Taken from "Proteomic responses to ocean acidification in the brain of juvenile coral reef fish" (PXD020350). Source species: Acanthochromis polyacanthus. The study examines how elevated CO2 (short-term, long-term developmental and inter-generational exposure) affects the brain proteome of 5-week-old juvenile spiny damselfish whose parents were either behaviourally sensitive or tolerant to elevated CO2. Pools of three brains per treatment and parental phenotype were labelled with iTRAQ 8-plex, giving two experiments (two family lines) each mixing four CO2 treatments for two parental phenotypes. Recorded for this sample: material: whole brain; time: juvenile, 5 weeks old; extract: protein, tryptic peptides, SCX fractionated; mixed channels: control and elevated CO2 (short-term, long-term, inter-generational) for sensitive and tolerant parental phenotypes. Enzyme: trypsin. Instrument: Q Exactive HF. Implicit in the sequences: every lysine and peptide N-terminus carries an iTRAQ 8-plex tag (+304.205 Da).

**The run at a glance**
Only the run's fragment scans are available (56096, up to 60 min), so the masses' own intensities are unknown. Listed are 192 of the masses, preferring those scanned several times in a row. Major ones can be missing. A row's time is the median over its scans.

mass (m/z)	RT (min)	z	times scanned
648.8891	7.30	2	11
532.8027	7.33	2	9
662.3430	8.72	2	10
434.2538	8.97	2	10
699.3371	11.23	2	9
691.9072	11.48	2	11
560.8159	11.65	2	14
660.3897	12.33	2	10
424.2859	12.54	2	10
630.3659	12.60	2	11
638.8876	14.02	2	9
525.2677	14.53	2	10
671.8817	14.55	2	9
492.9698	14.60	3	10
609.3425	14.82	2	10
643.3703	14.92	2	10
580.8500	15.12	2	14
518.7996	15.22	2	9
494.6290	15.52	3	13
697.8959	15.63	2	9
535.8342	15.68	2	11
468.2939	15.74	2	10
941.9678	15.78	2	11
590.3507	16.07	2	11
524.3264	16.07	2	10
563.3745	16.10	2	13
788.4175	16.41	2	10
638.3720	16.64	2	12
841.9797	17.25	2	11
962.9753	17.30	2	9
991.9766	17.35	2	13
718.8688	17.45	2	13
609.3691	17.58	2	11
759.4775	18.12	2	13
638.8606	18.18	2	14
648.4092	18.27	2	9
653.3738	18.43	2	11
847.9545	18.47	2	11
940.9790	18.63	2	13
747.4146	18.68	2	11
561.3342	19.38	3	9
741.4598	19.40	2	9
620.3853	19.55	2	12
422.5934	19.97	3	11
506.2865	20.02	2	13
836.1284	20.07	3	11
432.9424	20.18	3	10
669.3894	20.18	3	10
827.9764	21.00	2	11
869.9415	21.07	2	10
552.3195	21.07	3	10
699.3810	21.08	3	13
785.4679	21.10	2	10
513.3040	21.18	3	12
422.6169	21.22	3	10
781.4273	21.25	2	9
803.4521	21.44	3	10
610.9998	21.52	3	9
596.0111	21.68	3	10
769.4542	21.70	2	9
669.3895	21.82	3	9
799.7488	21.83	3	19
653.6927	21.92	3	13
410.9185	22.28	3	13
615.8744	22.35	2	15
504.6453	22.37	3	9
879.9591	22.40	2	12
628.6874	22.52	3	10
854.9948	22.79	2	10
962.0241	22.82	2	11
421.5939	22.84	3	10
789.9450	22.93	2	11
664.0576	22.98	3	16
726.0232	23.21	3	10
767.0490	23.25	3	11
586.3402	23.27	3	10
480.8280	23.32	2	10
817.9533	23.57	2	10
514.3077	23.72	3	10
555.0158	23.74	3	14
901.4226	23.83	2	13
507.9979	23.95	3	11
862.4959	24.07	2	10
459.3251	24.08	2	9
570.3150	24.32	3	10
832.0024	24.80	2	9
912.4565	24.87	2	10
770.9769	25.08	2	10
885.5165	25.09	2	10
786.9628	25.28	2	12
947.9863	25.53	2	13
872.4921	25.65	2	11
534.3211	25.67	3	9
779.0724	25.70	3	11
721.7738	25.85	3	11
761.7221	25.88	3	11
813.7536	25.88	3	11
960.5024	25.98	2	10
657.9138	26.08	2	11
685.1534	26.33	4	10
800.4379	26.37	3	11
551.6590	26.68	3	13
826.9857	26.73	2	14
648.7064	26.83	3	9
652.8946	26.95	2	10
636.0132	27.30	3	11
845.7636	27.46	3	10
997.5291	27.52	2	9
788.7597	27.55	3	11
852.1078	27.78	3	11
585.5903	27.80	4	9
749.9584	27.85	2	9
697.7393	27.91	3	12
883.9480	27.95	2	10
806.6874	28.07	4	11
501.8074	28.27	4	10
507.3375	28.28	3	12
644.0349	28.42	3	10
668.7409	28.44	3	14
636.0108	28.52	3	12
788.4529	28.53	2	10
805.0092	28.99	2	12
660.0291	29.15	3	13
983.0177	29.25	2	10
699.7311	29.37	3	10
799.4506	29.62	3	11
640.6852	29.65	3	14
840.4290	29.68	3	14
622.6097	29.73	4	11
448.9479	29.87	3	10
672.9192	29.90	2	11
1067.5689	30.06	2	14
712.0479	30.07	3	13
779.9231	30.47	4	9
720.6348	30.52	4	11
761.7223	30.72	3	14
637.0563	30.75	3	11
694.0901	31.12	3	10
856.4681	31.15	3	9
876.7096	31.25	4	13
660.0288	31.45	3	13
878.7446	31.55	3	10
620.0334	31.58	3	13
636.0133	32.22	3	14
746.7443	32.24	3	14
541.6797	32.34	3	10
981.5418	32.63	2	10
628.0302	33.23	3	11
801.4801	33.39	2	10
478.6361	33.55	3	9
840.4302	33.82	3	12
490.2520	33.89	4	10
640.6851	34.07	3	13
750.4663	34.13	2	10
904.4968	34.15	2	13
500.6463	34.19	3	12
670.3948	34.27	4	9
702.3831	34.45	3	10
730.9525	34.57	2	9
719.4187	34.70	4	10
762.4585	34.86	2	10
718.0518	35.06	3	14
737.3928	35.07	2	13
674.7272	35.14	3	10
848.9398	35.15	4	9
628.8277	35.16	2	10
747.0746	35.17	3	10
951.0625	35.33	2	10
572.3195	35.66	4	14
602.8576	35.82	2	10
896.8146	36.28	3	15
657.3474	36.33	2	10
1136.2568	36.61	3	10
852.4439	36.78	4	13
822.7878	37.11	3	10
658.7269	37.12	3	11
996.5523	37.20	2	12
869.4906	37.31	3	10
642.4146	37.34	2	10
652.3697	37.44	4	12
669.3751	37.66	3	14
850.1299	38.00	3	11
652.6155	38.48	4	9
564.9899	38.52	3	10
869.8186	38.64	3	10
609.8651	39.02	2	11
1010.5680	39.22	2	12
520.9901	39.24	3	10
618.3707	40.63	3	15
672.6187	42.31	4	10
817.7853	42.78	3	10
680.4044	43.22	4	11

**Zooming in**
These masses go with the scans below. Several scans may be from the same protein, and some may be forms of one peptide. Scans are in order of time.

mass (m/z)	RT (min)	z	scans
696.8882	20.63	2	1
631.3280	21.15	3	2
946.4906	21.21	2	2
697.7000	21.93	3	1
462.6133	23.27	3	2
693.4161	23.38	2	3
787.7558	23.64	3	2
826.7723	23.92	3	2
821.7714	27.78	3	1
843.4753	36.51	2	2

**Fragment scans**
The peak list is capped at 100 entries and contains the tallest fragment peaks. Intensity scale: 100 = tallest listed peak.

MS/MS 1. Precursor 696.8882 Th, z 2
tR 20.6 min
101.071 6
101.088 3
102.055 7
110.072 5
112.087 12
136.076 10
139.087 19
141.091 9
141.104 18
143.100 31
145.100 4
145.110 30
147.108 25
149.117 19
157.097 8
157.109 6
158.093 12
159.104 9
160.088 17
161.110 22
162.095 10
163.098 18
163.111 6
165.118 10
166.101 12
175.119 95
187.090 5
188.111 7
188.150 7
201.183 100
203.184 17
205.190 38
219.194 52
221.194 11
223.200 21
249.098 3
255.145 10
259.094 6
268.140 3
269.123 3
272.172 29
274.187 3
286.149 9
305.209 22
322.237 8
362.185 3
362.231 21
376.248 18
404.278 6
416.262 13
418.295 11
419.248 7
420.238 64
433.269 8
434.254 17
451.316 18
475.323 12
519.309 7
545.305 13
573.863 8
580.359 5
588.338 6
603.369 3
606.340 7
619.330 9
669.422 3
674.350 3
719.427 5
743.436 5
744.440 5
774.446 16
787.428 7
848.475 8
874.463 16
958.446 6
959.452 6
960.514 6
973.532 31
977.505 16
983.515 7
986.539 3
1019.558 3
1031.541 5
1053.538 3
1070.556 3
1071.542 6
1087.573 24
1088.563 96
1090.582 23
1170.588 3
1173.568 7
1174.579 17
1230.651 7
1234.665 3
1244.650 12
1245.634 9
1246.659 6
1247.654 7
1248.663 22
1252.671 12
Annotated peaks:
m/z 175.119: y(1) +R
m/z 416.262: y(3) +IQ
m/z 545.305: y(4) +E
m/z 674.350: y(5) +E
m/z 787.428: y(6) +L
m/z 874.463: y(7) +S
m/z 973.532: y(8) +V
m/z 420.238: b(1) +D
m/z 519.309: b(2) +V
m/z 606.340: b(3) +S
m/z 719.427: b(4) +L
m/z 848.475: b(5) +E
m/z 977.505: b(6) +E
m/z 1090.582: b(7) +I
m/z 157.109: y(1)-H2O
m/z 158.093: y(1)-NH3
m/z 286.149: y(2)-NH3
m/z 588.338: b(3)-H2O
m/z 101.071: Imm-Q
m/z 102.055: Imm-E
m/z 112.087: Imm-R-NH3
Candidate: DVSLEEIQR (0.99)

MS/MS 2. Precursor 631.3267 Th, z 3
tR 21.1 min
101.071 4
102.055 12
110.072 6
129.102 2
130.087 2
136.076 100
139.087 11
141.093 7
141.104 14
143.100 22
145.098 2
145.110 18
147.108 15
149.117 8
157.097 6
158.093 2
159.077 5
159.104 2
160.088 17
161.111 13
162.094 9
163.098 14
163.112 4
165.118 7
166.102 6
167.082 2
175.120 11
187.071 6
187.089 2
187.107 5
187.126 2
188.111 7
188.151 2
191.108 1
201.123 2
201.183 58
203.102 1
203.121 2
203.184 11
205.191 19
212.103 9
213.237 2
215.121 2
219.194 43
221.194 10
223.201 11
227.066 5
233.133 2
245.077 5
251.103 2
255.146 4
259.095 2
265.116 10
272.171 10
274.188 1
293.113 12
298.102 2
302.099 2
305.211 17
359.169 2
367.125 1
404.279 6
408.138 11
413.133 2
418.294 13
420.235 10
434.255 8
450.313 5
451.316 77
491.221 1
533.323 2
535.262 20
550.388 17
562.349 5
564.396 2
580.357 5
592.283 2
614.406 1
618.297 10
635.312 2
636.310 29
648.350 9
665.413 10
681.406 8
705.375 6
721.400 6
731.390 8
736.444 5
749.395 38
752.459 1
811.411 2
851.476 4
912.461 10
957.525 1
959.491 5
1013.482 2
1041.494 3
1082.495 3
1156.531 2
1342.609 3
Annotated peaks:
m/z 451.316: y(1) +K
m/z 550.388: y(2) +V
m/z 665.413: y(3) +D
m/z 736.444: y(4) +A
m/z 851.476: y(5) +D
m/z 420.235: b(1) +D
m/z 535.262: b(2) +D
m/z 636.310: b(3) +T
m/z 749.395: b(4) +I
m/z 912.461: b(5) +Y
m/z 1041.494: b(6) +E
m/z 1156.531: b(7) +D
m/z 1342.609: b(9) +AD
m/z 618.297: b(3)-H2O
m/z 731.390: b(4)-H2O
m/z 721.400: a(4)
m/z 302.099: DAD internal
m/z 408.138: YED internal
m/z 102.055: Imm-E
m/z 136.076: Imm-Y
m/z 305.211: tag ion
Candidate: DDTIYEDADVK (0.99)

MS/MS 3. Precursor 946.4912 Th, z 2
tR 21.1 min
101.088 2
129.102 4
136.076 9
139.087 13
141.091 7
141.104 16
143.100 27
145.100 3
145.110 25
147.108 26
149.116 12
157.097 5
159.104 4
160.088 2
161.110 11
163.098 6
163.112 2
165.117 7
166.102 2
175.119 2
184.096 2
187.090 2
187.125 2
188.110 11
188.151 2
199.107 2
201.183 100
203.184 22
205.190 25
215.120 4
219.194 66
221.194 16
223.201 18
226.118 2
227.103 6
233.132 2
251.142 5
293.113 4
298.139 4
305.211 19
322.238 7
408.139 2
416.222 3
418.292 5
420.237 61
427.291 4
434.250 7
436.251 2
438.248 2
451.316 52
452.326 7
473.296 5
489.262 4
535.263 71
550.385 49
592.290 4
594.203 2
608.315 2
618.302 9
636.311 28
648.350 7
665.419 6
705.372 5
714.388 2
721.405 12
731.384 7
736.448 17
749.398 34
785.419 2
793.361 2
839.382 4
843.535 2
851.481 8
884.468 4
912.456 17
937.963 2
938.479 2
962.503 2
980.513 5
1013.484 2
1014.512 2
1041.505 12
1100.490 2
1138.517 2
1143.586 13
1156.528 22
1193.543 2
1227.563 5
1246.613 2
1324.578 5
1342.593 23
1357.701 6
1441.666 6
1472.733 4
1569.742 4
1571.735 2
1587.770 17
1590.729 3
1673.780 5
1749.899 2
Same neutral mass as scan 2, at another charge and at about the same time. Recurring here: that scan's b(6), b(7), b(9), y(1), y(2), y(3), y(4) and y(5).
Annotated peaks:
m/z 451.316: y(1) +K
m/z 550.385: y(2) +V
m/z 665.419: y(3) +D
m/z 736.448: y(4) +A
m/z 851.481: y(5) +D
m/z 980.513: y(6) +E
m/z 1143.586: y(7) +Y
m/z 1357.701: y(9) +TI
m/z 1472.733: y(10) +D
m/z 420.237: b(1) +D
m/z 535.263: b(2) +D
m/z 636.311: b(3) +T
m/z 749.398: b(4) +I
m/z 912.456: b(5) +Y
m/z 1041.505: b(6) +E
m/z 1156.528: b(7) +D
m/z 1227.563: b(8) +A
m/z 1342.593: b(9) +D
m/z 1441.666: b(10) +V
m/z 962.503: y(6)-H2O
m/z 618.302: b(3)-H2O
m/z 731.384: b(4)-H2O
m/z 1138.517: b(7)-H2O
m/z 1324.578: b(9)-H2O
m/z 608.315: a(3)
m/z 721.405: a(4)
m/z 884.468: a(5)
m/z 937.963: precursor-NH3^2
m/z 293.113: YE internal
m/z 408.139: YED internal
m/z 136.076: Imm-Y
m/z 305.211: tag ion
Candidate: DDTIYEDADVK (0.99)

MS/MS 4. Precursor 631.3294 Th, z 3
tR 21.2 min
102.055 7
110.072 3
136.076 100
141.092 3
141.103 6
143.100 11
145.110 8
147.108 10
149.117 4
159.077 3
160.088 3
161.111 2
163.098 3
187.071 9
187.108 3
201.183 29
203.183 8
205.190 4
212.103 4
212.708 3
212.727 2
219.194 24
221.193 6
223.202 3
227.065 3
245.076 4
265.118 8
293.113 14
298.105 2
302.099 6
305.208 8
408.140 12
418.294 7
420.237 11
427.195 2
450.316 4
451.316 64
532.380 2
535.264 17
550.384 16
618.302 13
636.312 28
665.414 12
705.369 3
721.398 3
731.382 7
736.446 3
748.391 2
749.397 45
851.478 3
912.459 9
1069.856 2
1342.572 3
The same neutral mass as scan 3, in a different charge state and at about the same time. The peaks in common include that scan's b(3), b(4), b(5), y(1), y(2), y(3), y(4) and y(5).
Annotated peaks:
m/z 451.316: y(1) +K
m/z 550.384: y(2) +V
m/z 665.414: y(3) +D
m/z 736.446: y(4) +A
m/z 851.478: y(5) +D
m/z 420.237: b(1) +D
m/z 535.264: b(2) +D
m/z 636.312: b(3) +T
m/z 749.397: b(4) +I
m/z 912.459: b(5) +Y
m/z 618.302: b(3)-H2O
m/z 731.382: b(4)-H2O
m/z 721.398: a(4)
m/z 159.077: DA-CO internal
m/z 187.071: DA internal
m/z 227.065: ED-H2O internal
m/z 245.076: ED internal
m/z 265.118: YE-CO internal
m/z 293.113: YE internal
m/z 302.099: DAD internal
m/z 408.140: YED internal
m/z 102.055: Imm-E
m/z 136.076: Imm-Y
Candidate: DDTIYEDADVK (0.99)

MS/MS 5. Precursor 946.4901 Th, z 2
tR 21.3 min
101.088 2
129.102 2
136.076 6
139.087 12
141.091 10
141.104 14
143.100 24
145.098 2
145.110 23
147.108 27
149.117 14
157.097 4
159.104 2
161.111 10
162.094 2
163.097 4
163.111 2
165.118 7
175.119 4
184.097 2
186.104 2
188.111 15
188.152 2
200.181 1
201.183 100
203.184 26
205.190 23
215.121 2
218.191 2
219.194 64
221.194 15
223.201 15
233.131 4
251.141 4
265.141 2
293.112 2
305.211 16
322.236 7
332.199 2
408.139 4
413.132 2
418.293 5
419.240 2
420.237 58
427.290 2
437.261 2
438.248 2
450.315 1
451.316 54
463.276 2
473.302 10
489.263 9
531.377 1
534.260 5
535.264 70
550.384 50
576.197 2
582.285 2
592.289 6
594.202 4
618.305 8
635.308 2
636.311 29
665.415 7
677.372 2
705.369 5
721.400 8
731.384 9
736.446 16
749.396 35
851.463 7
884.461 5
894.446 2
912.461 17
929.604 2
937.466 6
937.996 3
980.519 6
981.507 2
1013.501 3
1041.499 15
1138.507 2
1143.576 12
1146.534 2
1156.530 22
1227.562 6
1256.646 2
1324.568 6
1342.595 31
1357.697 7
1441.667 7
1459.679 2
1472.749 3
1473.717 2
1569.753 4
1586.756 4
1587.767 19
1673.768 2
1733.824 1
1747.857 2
The same neutral mass as scan 4, at another charge and at about the same time. Shared peaks include scan 4's b(3), b(4), b(5), y(1), y(2), y(3), y(4) and y(5).
Annotated peaks:
m/z 451.316: y(1) +K
m/z 550.384: y(2) +V
m/z 665.415: y(3) +D
m/z 736.446: y(4) +A
m/z 851.463: y(5) +D
m/z 980.519: y(6) +E
m/z 1143.576: y(7) +Y
m/z 1256.646: y(8) +I
m/z 1357.697: y(9) +T
m/z 1472.749: y(10) +D
m/z 420.237: b(1) +D
m/z 535.264: b(2) +D
m/z 636.311: b(3) +T
m/z 749.396: b(4) +I
m/z 912.461: b(5) +Y
m/z 1041.499: b(6) +E
m/z 1156.530: b(7) +D
m/z 1227.562: b(8) +A
m/z 1342.595: b(9) +D
m/z 1441.667: b(10) +V
m/z 618.305: b(3)-H2O
m/z 731.384: b(4)-H2O
m/z 894.446: b(5)-H2O
m/z 1138.507: b(7)-H2O
m/z 1324.568: b(9)-H2O
m/z 721.400: a(4)
m/z 884.461: a(5)
m/z 1013.501: a(6)
m/z 293.112: YE internal
m/z 408.139: YED internal
m/z 136.076: Imm-Y
m/z 305.211: tag ion
Candidate: DDTIYEDADVK (0.99)

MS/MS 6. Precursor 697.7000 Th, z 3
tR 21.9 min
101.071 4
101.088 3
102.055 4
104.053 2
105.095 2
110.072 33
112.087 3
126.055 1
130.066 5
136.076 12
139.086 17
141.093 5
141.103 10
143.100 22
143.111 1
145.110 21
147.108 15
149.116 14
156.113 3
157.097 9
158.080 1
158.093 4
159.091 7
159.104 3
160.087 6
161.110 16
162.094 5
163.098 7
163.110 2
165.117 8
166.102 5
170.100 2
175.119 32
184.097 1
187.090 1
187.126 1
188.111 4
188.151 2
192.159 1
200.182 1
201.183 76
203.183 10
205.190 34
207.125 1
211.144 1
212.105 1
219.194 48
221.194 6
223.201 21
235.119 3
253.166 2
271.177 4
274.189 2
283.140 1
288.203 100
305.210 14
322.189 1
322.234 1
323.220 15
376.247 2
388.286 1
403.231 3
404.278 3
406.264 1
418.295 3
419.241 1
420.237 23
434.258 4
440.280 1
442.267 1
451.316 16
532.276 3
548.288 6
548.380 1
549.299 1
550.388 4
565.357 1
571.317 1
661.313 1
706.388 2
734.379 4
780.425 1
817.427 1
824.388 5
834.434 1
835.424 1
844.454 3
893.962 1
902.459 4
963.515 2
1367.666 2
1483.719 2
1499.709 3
Annotated peaks:
m/z 175.119: y(1) +R
m/z 288.203: y(2) +I
m/z 403.231: y(3) +D
m/z 532.276: y(4) +E
m/z 661.313: y(5) +E
m/z 824.388: y(6) +Y
m/z 420.237: b(1) +D
m/z 548.288: b(2) +Q
m/z 734.379: b(3) +W
m/z 835.424: b(4) +T
m/z 780.425: b(7)^2 +KYE
m/z 902.459: b(9)^2 +ED
m/z 158.093: y(1)-NH3
m/z 271.177: y(2)-NH3
m/z 817.427: b(4)-H2O
m/z 706.388: a(3)
m/z 101.071: Imm-Q
m/z 102.055: Imm-E
m/z 112.087: Imm-R-NH3
m/z 136.076: Imm-Y
m/z 159.091: Imm-W
Candidate: DQWTKYEEDIR (0.99)

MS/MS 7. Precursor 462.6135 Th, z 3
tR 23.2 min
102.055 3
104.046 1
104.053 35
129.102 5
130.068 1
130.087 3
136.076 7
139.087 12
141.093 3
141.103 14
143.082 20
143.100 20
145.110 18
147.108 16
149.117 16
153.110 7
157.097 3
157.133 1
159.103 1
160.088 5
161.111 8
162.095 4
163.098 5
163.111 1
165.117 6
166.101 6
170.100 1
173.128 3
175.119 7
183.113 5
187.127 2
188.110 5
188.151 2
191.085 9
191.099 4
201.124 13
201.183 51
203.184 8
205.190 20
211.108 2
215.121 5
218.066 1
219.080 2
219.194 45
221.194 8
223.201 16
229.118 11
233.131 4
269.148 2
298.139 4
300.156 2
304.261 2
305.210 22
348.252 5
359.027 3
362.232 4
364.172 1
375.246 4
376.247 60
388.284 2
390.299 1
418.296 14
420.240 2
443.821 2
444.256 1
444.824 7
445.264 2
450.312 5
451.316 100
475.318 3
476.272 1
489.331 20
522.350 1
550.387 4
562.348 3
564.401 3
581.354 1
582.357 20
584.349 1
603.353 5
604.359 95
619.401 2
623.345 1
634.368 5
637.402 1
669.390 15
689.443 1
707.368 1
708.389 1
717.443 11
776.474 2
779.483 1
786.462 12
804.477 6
Annotated peaks:
m/z 451.316: y(1) +K
m/z 582.357: y(2) +M
m/z 669.390: y(3) +S
m/z 376.247: b(1) +A
m/z 489.331: b(2) +L
m/z 604.359: b(3) +D
m/z 717.443: b(4) +L
m/z 804.477: b(5) +S
m/z 786.462: b(5)-H2O
m/z 348.252: a(1)
m/z 689.443: a(4)
m/z 776.474: a(5)
m/z 173.128: LS-CO internal
m/z 183.113: LS-H2O internal
m/z 191.085: SM-CO internal
m/z 201.124: LS internal
m/z 219.080: SM internal
m/z 229.118: LD internal
m/z 104.053: Imm-M
m/z 305.210: tag ion
Candidate: ALDLSMK (0.99)

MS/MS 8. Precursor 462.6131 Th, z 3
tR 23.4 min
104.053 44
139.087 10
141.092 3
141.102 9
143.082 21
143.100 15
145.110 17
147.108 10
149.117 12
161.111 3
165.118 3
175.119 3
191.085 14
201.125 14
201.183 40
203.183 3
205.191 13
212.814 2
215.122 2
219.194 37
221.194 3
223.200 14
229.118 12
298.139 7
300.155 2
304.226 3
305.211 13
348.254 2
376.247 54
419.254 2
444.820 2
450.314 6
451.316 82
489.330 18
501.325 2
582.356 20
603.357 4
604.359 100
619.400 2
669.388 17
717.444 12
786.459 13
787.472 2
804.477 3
Same precursor as scan 7 and at about the same time. Shared peaks include that scan's b(1), b(2), b(3), b(4), b(5), y(1), y(2) and y(3).
Annotated peaks:
m/z 451.316: y(1) +K
m/z 582.356: y(2) +M
m/z 669.388: y(3) +S
m/z 376.247: b(1) +A
m/z 489.330: b(2) +L
m/z 604.359: b(3) +D
m/z 717.444: b(4) +L
m/z 804.477: b(5) +S
m/z 786.459: b(5)-H2O
m/z 348.254: a(1)
m/z 201.125: LS internal
m/z 229.118: LD internal
m/z 104.053: Imm-M
m/z 305.211: tag ion
Candidate: ALDLSMK (0.99)

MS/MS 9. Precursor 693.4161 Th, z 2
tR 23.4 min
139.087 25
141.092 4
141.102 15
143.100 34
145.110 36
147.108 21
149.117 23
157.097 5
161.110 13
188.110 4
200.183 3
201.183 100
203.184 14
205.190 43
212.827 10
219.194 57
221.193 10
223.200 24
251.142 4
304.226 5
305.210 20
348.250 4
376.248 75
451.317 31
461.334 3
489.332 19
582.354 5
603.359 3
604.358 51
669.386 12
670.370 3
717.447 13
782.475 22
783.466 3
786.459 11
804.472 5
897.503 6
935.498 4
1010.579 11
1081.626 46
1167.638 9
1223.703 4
Same neutral mass as scan 8, at another charge and at about the same time. Recurring here: scan 8's b(1), b(2), b(3), b(4), b(5), y(1), y(2) and y(3).
Annotated peaks:
m/z 451.317: y(1) +K
m/z 582.354: y(2) +M
m/z 669.386: y(3) +S
m/z 782.475: y(4) +L
m/z 897.503: y(5) +D
m/z 1010.579: y(6) +L
m/z 376.248: b(1) +A
m/z 489.332: b(2) +L
m/z 604.358: b(3) +D
m/z 717.447: b(4) +L
m/z 804.472: b(5) +S
m/z 786.459: b(5)-H2O
m/z 348.250: a(1)
m/z 461.334: a(2)
m/z 305.210: tag ion
Candidate: ALDLSMK (0.99)

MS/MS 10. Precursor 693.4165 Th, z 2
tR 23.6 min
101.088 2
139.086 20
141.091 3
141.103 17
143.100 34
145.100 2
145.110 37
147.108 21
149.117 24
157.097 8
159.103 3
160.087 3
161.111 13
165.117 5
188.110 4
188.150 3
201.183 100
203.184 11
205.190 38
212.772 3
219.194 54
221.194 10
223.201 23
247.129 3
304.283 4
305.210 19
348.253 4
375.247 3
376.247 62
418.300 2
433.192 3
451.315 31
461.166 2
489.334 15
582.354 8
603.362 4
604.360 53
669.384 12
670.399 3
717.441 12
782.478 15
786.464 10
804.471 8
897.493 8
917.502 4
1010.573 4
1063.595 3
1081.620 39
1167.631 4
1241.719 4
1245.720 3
The same neutral mass as scan 7, in a different charge state and at about the same time. Recurring here: that scan's b(1), b(2), b(3), b(4), b(5), y(1), y(2) and y(3).
Annotated peaks:
m/z 451.315: y(1) +K
m/z 582.354: y(2) +M
m/z 669.384: y(3) +S
m/z 782.478: y(4) +L
m/z 897.493: y(5) +D
m/z 1010.573: y(6) +L
m/z 376.247: b(1) +A
m/z 489.334: b(2) +L
m/z 604.360: b(3) +D
m/z 717.441: b(4) +L
m/z 804.471: b(5) +S
m/z 786.464: b(5)-H2O
m/z 917.502: b(6)-H2O
m/z 348.253: a(1)
m/z 305.210: tag ion
Candidate: ALDLSMK (0.99)

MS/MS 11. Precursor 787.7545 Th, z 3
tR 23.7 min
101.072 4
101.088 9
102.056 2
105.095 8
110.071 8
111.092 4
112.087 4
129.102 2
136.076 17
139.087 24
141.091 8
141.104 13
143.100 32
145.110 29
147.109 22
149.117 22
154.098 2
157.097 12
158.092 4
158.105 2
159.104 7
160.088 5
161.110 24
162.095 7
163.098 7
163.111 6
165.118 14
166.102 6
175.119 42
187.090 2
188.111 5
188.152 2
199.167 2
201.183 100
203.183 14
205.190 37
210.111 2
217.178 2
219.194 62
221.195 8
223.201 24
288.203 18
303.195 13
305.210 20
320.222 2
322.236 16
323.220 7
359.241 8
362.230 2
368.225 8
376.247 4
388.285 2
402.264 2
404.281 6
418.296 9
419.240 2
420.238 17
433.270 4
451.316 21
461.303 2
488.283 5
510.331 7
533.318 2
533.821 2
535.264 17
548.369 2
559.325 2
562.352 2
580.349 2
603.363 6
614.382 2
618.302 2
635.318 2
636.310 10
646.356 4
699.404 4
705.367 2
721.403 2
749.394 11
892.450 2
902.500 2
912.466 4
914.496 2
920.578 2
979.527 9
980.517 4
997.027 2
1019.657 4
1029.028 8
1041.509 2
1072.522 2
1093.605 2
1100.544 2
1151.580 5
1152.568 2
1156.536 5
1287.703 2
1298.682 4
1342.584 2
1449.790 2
Relative to scan 3, this peptide measures about 469.27 Da heavier. The peaks in common include scan 3's b(1), b(2), b(3), b(4), b(5), b(6), b(7) and b(9). Shifted by that mass: that scan's y(1) to 920.578 (y(5) here), y(2) to 1019.657 (y(6) here), y(6) to 1449.790 (y(10) here).
Annotated peaks:
m/z 175.119: y(1) +R
m/z 288.203: y(2) +I
m/z 359.241: y(3) +A
m/z 488.283: y(4) +E
m/z 920.578: y(5) +K
m/z 1019.657: y(6) +V
m/z 510.331: y(6)^2
m/z 603.363: y(8)^2 +AD
m/z 1449.790: y(10) +ED
m/z 420.238: b(1) +D
m/z 535.264: b(2) +D
m/z 636.310: b(3) +T
m/z 749.394: b(4) +I
m/z 912.466: b(5) +Y
m/z 1041.509: b(6) +E
m/z 1156.536: b(7) +D
m/z 1342.584: b(9) +AD
m/z 158.092: y(1)-NH3
m/z 559.325: y(7)-NH3^2
m/z 618.302: b(3)-H2O
m/z 1029.028: b(13)-NH3^2
m/z 721.403: a(4)
m/z 102.056: Imm-E
m/z 112.087: Imm-R-NH3
m/z 136.076: Imm-Y
Candidate: DDTIYEDADVKEAIR (0.99)

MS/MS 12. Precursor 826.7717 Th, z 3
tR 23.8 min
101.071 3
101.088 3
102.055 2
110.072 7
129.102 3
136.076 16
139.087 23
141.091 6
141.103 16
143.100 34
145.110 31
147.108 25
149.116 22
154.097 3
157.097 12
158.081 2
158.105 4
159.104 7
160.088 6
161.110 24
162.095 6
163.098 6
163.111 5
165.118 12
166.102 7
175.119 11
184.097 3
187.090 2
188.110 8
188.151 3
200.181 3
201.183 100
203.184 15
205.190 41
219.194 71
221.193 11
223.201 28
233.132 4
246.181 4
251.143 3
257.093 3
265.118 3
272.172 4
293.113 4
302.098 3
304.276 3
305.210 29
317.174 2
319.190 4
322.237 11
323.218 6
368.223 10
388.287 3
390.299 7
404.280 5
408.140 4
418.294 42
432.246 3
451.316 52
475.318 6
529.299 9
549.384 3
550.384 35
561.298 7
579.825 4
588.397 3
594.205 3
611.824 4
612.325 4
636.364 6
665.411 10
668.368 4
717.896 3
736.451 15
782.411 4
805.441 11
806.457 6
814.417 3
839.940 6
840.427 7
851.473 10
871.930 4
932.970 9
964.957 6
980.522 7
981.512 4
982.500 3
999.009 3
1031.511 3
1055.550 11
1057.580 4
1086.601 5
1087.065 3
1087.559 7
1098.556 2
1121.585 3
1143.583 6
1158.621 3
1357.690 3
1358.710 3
Against scan 3, this peptide measures about 586.33 Da heavier. Recurring here: scan 3's y(1), y(2), y(3), y(4), y(5), y(6), y(7) and y(9). Shifted by that mass: scan 3's b(2) to 1121.585 (b(7) here).
Annotated peaks:
m/z 451.316: y(1) +K
m/z 550.384: y(2) +V
m/z 665.411: y(3) +D
m/z 736.451: y(4) +A
m/z 851.473: y(5) +D
m/z 980.522: y(6) +E
m/z 1143.583: y(7) +Y
m/z 1357.690: y(9) +TI
m/z 418.294: b(1) +I
m/z 475.318: b(2) +G
m/z 588.397: b(3) +L
m/z 1121.585: b(7)
m/z 561.298: b(7)^2
m/z 611.824: b(8)^2 +T
m/z 668.368: b(9)^2 +I
m/z 814.417: b(11)^2 +YE
m/z 871.930: b(12)^2 +D
m/z 964.957: b(14)^2 +AD
m/z 390.299: a(1)
m/z 805.441: precursor-CH4SO^3
m/z 302.098: DAD internal
m/z 408.140: YED internal
m/z 102.055: Imm-E
m/z 136.076: Imm-Y
m/z 305.210: tag ion
m/z 612.325: b(8)^2 iso1
Candidate: IGLM[Oxidation]RDDTIYEDADVK (0.99)

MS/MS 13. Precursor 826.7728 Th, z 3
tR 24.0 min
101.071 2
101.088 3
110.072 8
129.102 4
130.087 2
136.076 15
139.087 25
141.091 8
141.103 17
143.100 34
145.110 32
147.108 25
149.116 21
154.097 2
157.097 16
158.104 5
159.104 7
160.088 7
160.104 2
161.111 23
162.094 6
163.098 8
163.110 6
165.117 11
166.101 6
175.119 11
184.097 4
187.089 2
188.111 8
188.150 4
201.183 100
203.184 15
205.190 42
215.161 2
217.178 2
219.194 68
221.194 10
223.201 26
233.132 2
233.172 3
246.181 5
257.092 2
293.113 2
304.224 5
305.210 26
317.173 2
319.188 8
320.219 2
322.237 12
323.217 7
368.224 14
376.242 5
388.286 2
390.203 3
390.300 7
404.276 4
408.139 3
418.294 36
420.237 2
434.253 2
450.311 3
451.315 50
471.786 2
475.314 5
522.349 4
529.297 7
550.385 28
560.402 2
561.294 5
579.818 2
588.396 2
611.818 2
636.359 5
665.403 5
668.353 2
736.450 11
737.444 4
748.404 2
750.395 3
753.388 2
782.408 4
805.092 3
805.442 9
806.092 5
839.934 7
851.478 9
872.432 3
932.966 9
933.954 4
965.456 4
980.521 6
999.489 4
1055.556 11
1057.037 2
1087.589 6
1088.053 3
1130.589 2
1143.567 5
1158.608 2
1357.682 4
Same precursor as scan 12 and at about the same time. The peaks in common include scan 12's y(1), y(2), y(3), y(4), y(5), y(6), y(7) and y(9).
Annotated peaks:
m/z 451.315: y(1) +K
m/z 550.385: y(2) +V
m/z 665.403: y(3) +D
m/z 736.450: y(4) +A
m/z 851.478: y(5) +D
m/z 980.521: y(6) +E
m/z 1143.567: y(7) +Y
m/z 1357.682: y(9) +TI
m/z 872.432: y(12)^2 +RDD
m/z 418.294: b(1) +I
m/z 475.314: b(2) +G
m/z 588.396: b(3) +L
m/z 561.294: b(7)^2
m/z 611.818: b(8)^2 +T
m/z 668.353: b(9)^2 +I
m/z 390.300: a(1)
m/z 560.402: a(3)
m/z 136.076: Imm-Y
m/z 305.210: tag ion
Candidate: IGLM[Oxidation]RDDTIYEDADVK (0.99)

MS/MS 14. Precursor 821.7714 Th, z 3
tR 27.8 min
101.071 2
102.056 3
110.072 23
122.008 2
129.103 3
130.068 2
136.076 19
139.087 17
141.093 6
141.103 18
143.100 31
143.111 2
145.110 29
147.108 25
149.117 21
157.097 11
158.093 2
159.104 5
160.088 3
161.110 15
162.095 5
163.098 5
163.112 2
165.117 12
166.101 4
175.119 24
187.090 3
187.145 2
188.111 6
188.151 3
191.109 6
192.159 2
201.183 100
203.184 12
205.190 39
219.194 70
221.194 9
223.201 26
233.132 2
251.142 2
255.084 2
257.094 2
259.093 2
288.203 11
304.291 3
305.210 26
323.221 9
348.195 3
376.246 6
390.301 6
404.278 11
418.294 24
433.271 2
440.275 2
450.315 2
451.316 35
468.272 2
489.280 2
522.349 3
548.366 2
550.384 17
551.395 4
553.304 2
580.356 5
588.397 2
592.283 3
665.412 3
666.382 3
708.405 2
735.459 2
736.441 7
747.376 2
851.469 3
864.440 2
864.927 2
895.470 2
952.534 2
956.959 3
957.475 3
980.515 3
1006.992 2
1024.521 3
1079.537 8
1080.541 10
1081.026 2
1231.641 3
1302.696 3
Annotated peaks:
m/z 451.316: y(1) +K
m/z 550.384: y(2) +V
m/z 665.412: y(3) +D
m/z 736.441: y(4) +A
m/z 851.469: y(5) +D
m/z 980.515: y(6) +E
m/z 418.294: b(1) +I
m/z 588.397: b(3) +GL
m/z 553.304: b(7)^2
m/z 956.959: b(14)^2
m/z 1302.696: b(9)-NH3
m/z 390.301: a(1)
m/z 102.056: Imm-E
m/z 136.076: Imm-Y
m/z 305.210: tag ion
Candidate: IGLMRDDTIYEDADVK picked at isotope +1 (0.99)

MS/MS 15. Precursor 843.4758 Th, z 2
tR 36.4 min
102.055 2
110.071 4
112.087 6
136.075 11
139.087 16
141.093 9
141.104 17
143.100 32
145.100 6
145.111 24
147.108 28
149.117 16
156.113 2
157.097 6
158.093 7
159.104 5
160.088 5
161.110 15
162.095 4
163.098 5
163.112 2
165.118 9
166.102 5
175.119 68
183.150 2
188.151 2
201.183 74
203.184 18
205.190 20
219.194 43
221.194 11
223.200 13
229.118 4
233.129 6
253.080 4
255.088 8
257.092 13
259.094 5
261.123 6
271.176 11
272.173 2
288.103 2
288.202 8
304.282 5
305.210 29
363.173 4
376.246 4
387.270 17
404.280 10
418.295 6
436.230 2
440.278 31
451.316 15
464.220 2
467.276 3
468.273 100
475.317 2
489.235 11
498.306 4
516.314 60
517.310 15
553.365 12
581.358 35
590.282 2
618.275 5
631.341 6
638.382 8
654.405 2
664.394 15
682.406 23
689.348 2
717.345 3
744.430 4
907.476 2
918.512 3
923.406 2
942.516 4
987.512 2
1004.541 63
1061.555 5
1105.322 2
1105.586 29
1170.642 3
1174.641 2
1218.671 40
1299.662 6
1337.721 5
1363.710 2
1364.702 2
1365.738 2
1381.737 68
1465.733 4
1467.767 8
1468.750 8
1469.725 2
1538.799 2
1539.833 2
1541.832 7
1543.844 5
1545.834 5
Annotated peaks:
m/z 175.119: y(1) +R
m/z 288.202: y(2) +I
m/z 387.270: y(3) +V
m/z 516.314: y(4) +E
m/z 631.341: y(5) +D
m/z 744.430: y(6) +L
m/z 907.476: y(7) +Y
m/z 1004.541: y(8) +P
m/z 1105.586: y(9) +T
m/z 1218.671: y(10) +L
m/z 468.273: b(1) +Y
m/z 581.358: b(2) +L
m/z 682.406: b(3) +T
m/z 942.516: b(5) +PY
m/z 1170.642: b(7) +LD
m/z 1299.662: b(8) +E
m/z 158.093: y(1)-NH3
m/z 271.176: y(2)-NH3
m/z 498.306: y(4)-H2O
m/z 987.512: y(8)-NH3
m/z 664.394: b(3)-H2O
m/z 440.278: a(1)
m/z 553.365: a(2)
m/z 654.405: a(3)
m/z 229.118: LD internal
m/z 233.129: PY-CO internal
m/z 261.123: PY internal
m/z 489.235: PYLD internal
m/z 618.275: PYLDE internal
m/z 717.345: PYLDEV internal
m/z 102.055: Imm-E
m/z 112.087: Imm-R-NH3
m/z 136.075: Imm-Y
m/z 305.210: tag ion
Candidate: YLTPYLDEVIR (0.99)

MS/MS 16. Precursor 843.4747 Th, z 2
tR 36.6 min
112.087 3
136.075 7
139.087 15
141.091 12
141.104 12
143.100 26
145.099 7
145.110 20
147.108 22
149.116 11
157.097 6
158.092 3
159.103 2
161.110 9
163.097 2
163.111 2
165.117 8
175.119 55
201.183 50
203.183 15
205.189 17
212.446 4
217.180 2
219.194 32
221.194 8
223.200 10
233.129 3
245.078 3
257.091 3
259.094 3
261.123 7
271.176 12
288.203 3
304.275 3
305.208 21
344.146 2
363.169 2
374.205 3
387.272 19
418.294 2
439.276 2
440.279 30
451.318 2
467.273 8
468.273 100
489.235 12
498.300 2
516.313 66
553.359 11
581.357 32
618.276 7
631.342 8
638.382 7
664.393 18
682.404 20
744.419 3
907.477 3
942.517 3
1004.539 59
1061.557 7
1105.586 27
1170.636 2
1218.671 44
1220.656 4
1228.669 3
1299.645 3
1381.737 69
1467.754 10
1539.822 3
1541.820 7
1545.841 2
Same precursor as scan 15 and at about the same time. Recurring here: scan 15's y(3), y(4), y(5), y(6), y(7), y(8), y(9) and y(10).
Annotated peaks:
m/z 175.119: y(1) +R
m/z 288.203: y(2) +I
m/z 387.272: y(3) +V
m/z 516.313: y(4) +E
m/z 631.342: y(5) +D
m/z 744.419: y(6) +L
m/z 907.477: y(7) +Y
m/z 1004.539: y(8) +P
m/z 1105.586: y(9) +T
m/z 1218.671: y(10) +L
m/z 468.273: b(1) +Y
m/z 581.357: b(2) +L
m/z 682.404: b(3) +T
m/z 942.517: b(5) +PY
m/z 1170.636: b(7) +LD
m/z 158.092: y(1)-NH3
m/z 271.176: y(2)-NH3
m/z 498.300: y(4)-H2O
m/z 664.393: b(3)-H2O
m/z 440.279: a(1)
m/z 553.359: a(2)
m/z 233.129: PY-CO internal
m/z 245.078: DE internal
m/z 261.123: PY internal
m/z 344.146: DEV internal
m/z 374.205: PYL internal
m/z 489.235: PYLD internal
m/z 618.276: PYLDE internal
m/z 112.087: Imm-R-NH3
m/z 136.075: Imm-Y
Candidate: YLTPYLDEVIR (0.99)

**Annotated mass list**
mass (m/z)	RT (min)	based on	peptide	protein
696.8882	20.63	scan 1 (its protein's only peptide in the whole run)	DVSLEEIQR	Stathmin (A0A3Q1G2Y6) (rests on one peptide)
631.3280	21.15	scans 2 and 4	DDTIYEDADVK	Cytochrome b-c1 complex subunit 7 (A0A3Q1GMC5)
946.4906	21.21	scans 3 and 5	DDTIYEDADVK	Cytochrome b-c1 complex subunit 7 (A0A3Q1GMC5)
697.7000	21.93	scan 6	DQWTKYEEDIR	Cytochrome b-c1 complex subunit 7 (A0A3Q1GMC5)
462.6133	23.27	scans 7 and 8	ALDLSMK	Cytochrome b-c1 complex subunit 7 (A0A3Q1GMC5)
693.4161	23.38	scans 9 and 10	ALDLSMK	Cytochrome b-c1 complex subunit 7 (A0A3Q1GMC5)
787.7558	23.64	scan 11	DDTIYEDADVKEAIR	Cytochrome b-c1 complex subunit 7 (A0A3Q1GMC5)
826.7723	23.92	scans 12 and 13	IGLM[Oxidation]RDDTIYEDADVK	Cytochrome b-c1 complex subunit 7 (A0A3Q1GMC5)
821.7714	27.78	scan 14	IGLMRDDTIYEDADVK picked at isotope +1	Cytochrome b-c1 complex subunit 7 (A0A3Q1GMC5)
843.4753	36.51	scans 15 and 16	YLTPYLDEVIR	Cytochrome b-c1 complex subunit 7 (A0A3Q1GMC5)

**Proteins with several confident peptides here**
- Scans 2, 3, 4, 5, 6, 7, 8, 9, 10, 11, 12, 13, 14, 15 and 16: 6 peptides of Cytochrome b-c1 complex subunit 7 (A0A3Q1GMC5). These scans cover residues 29-48, 65-71 and 78-99 of its 110 residues.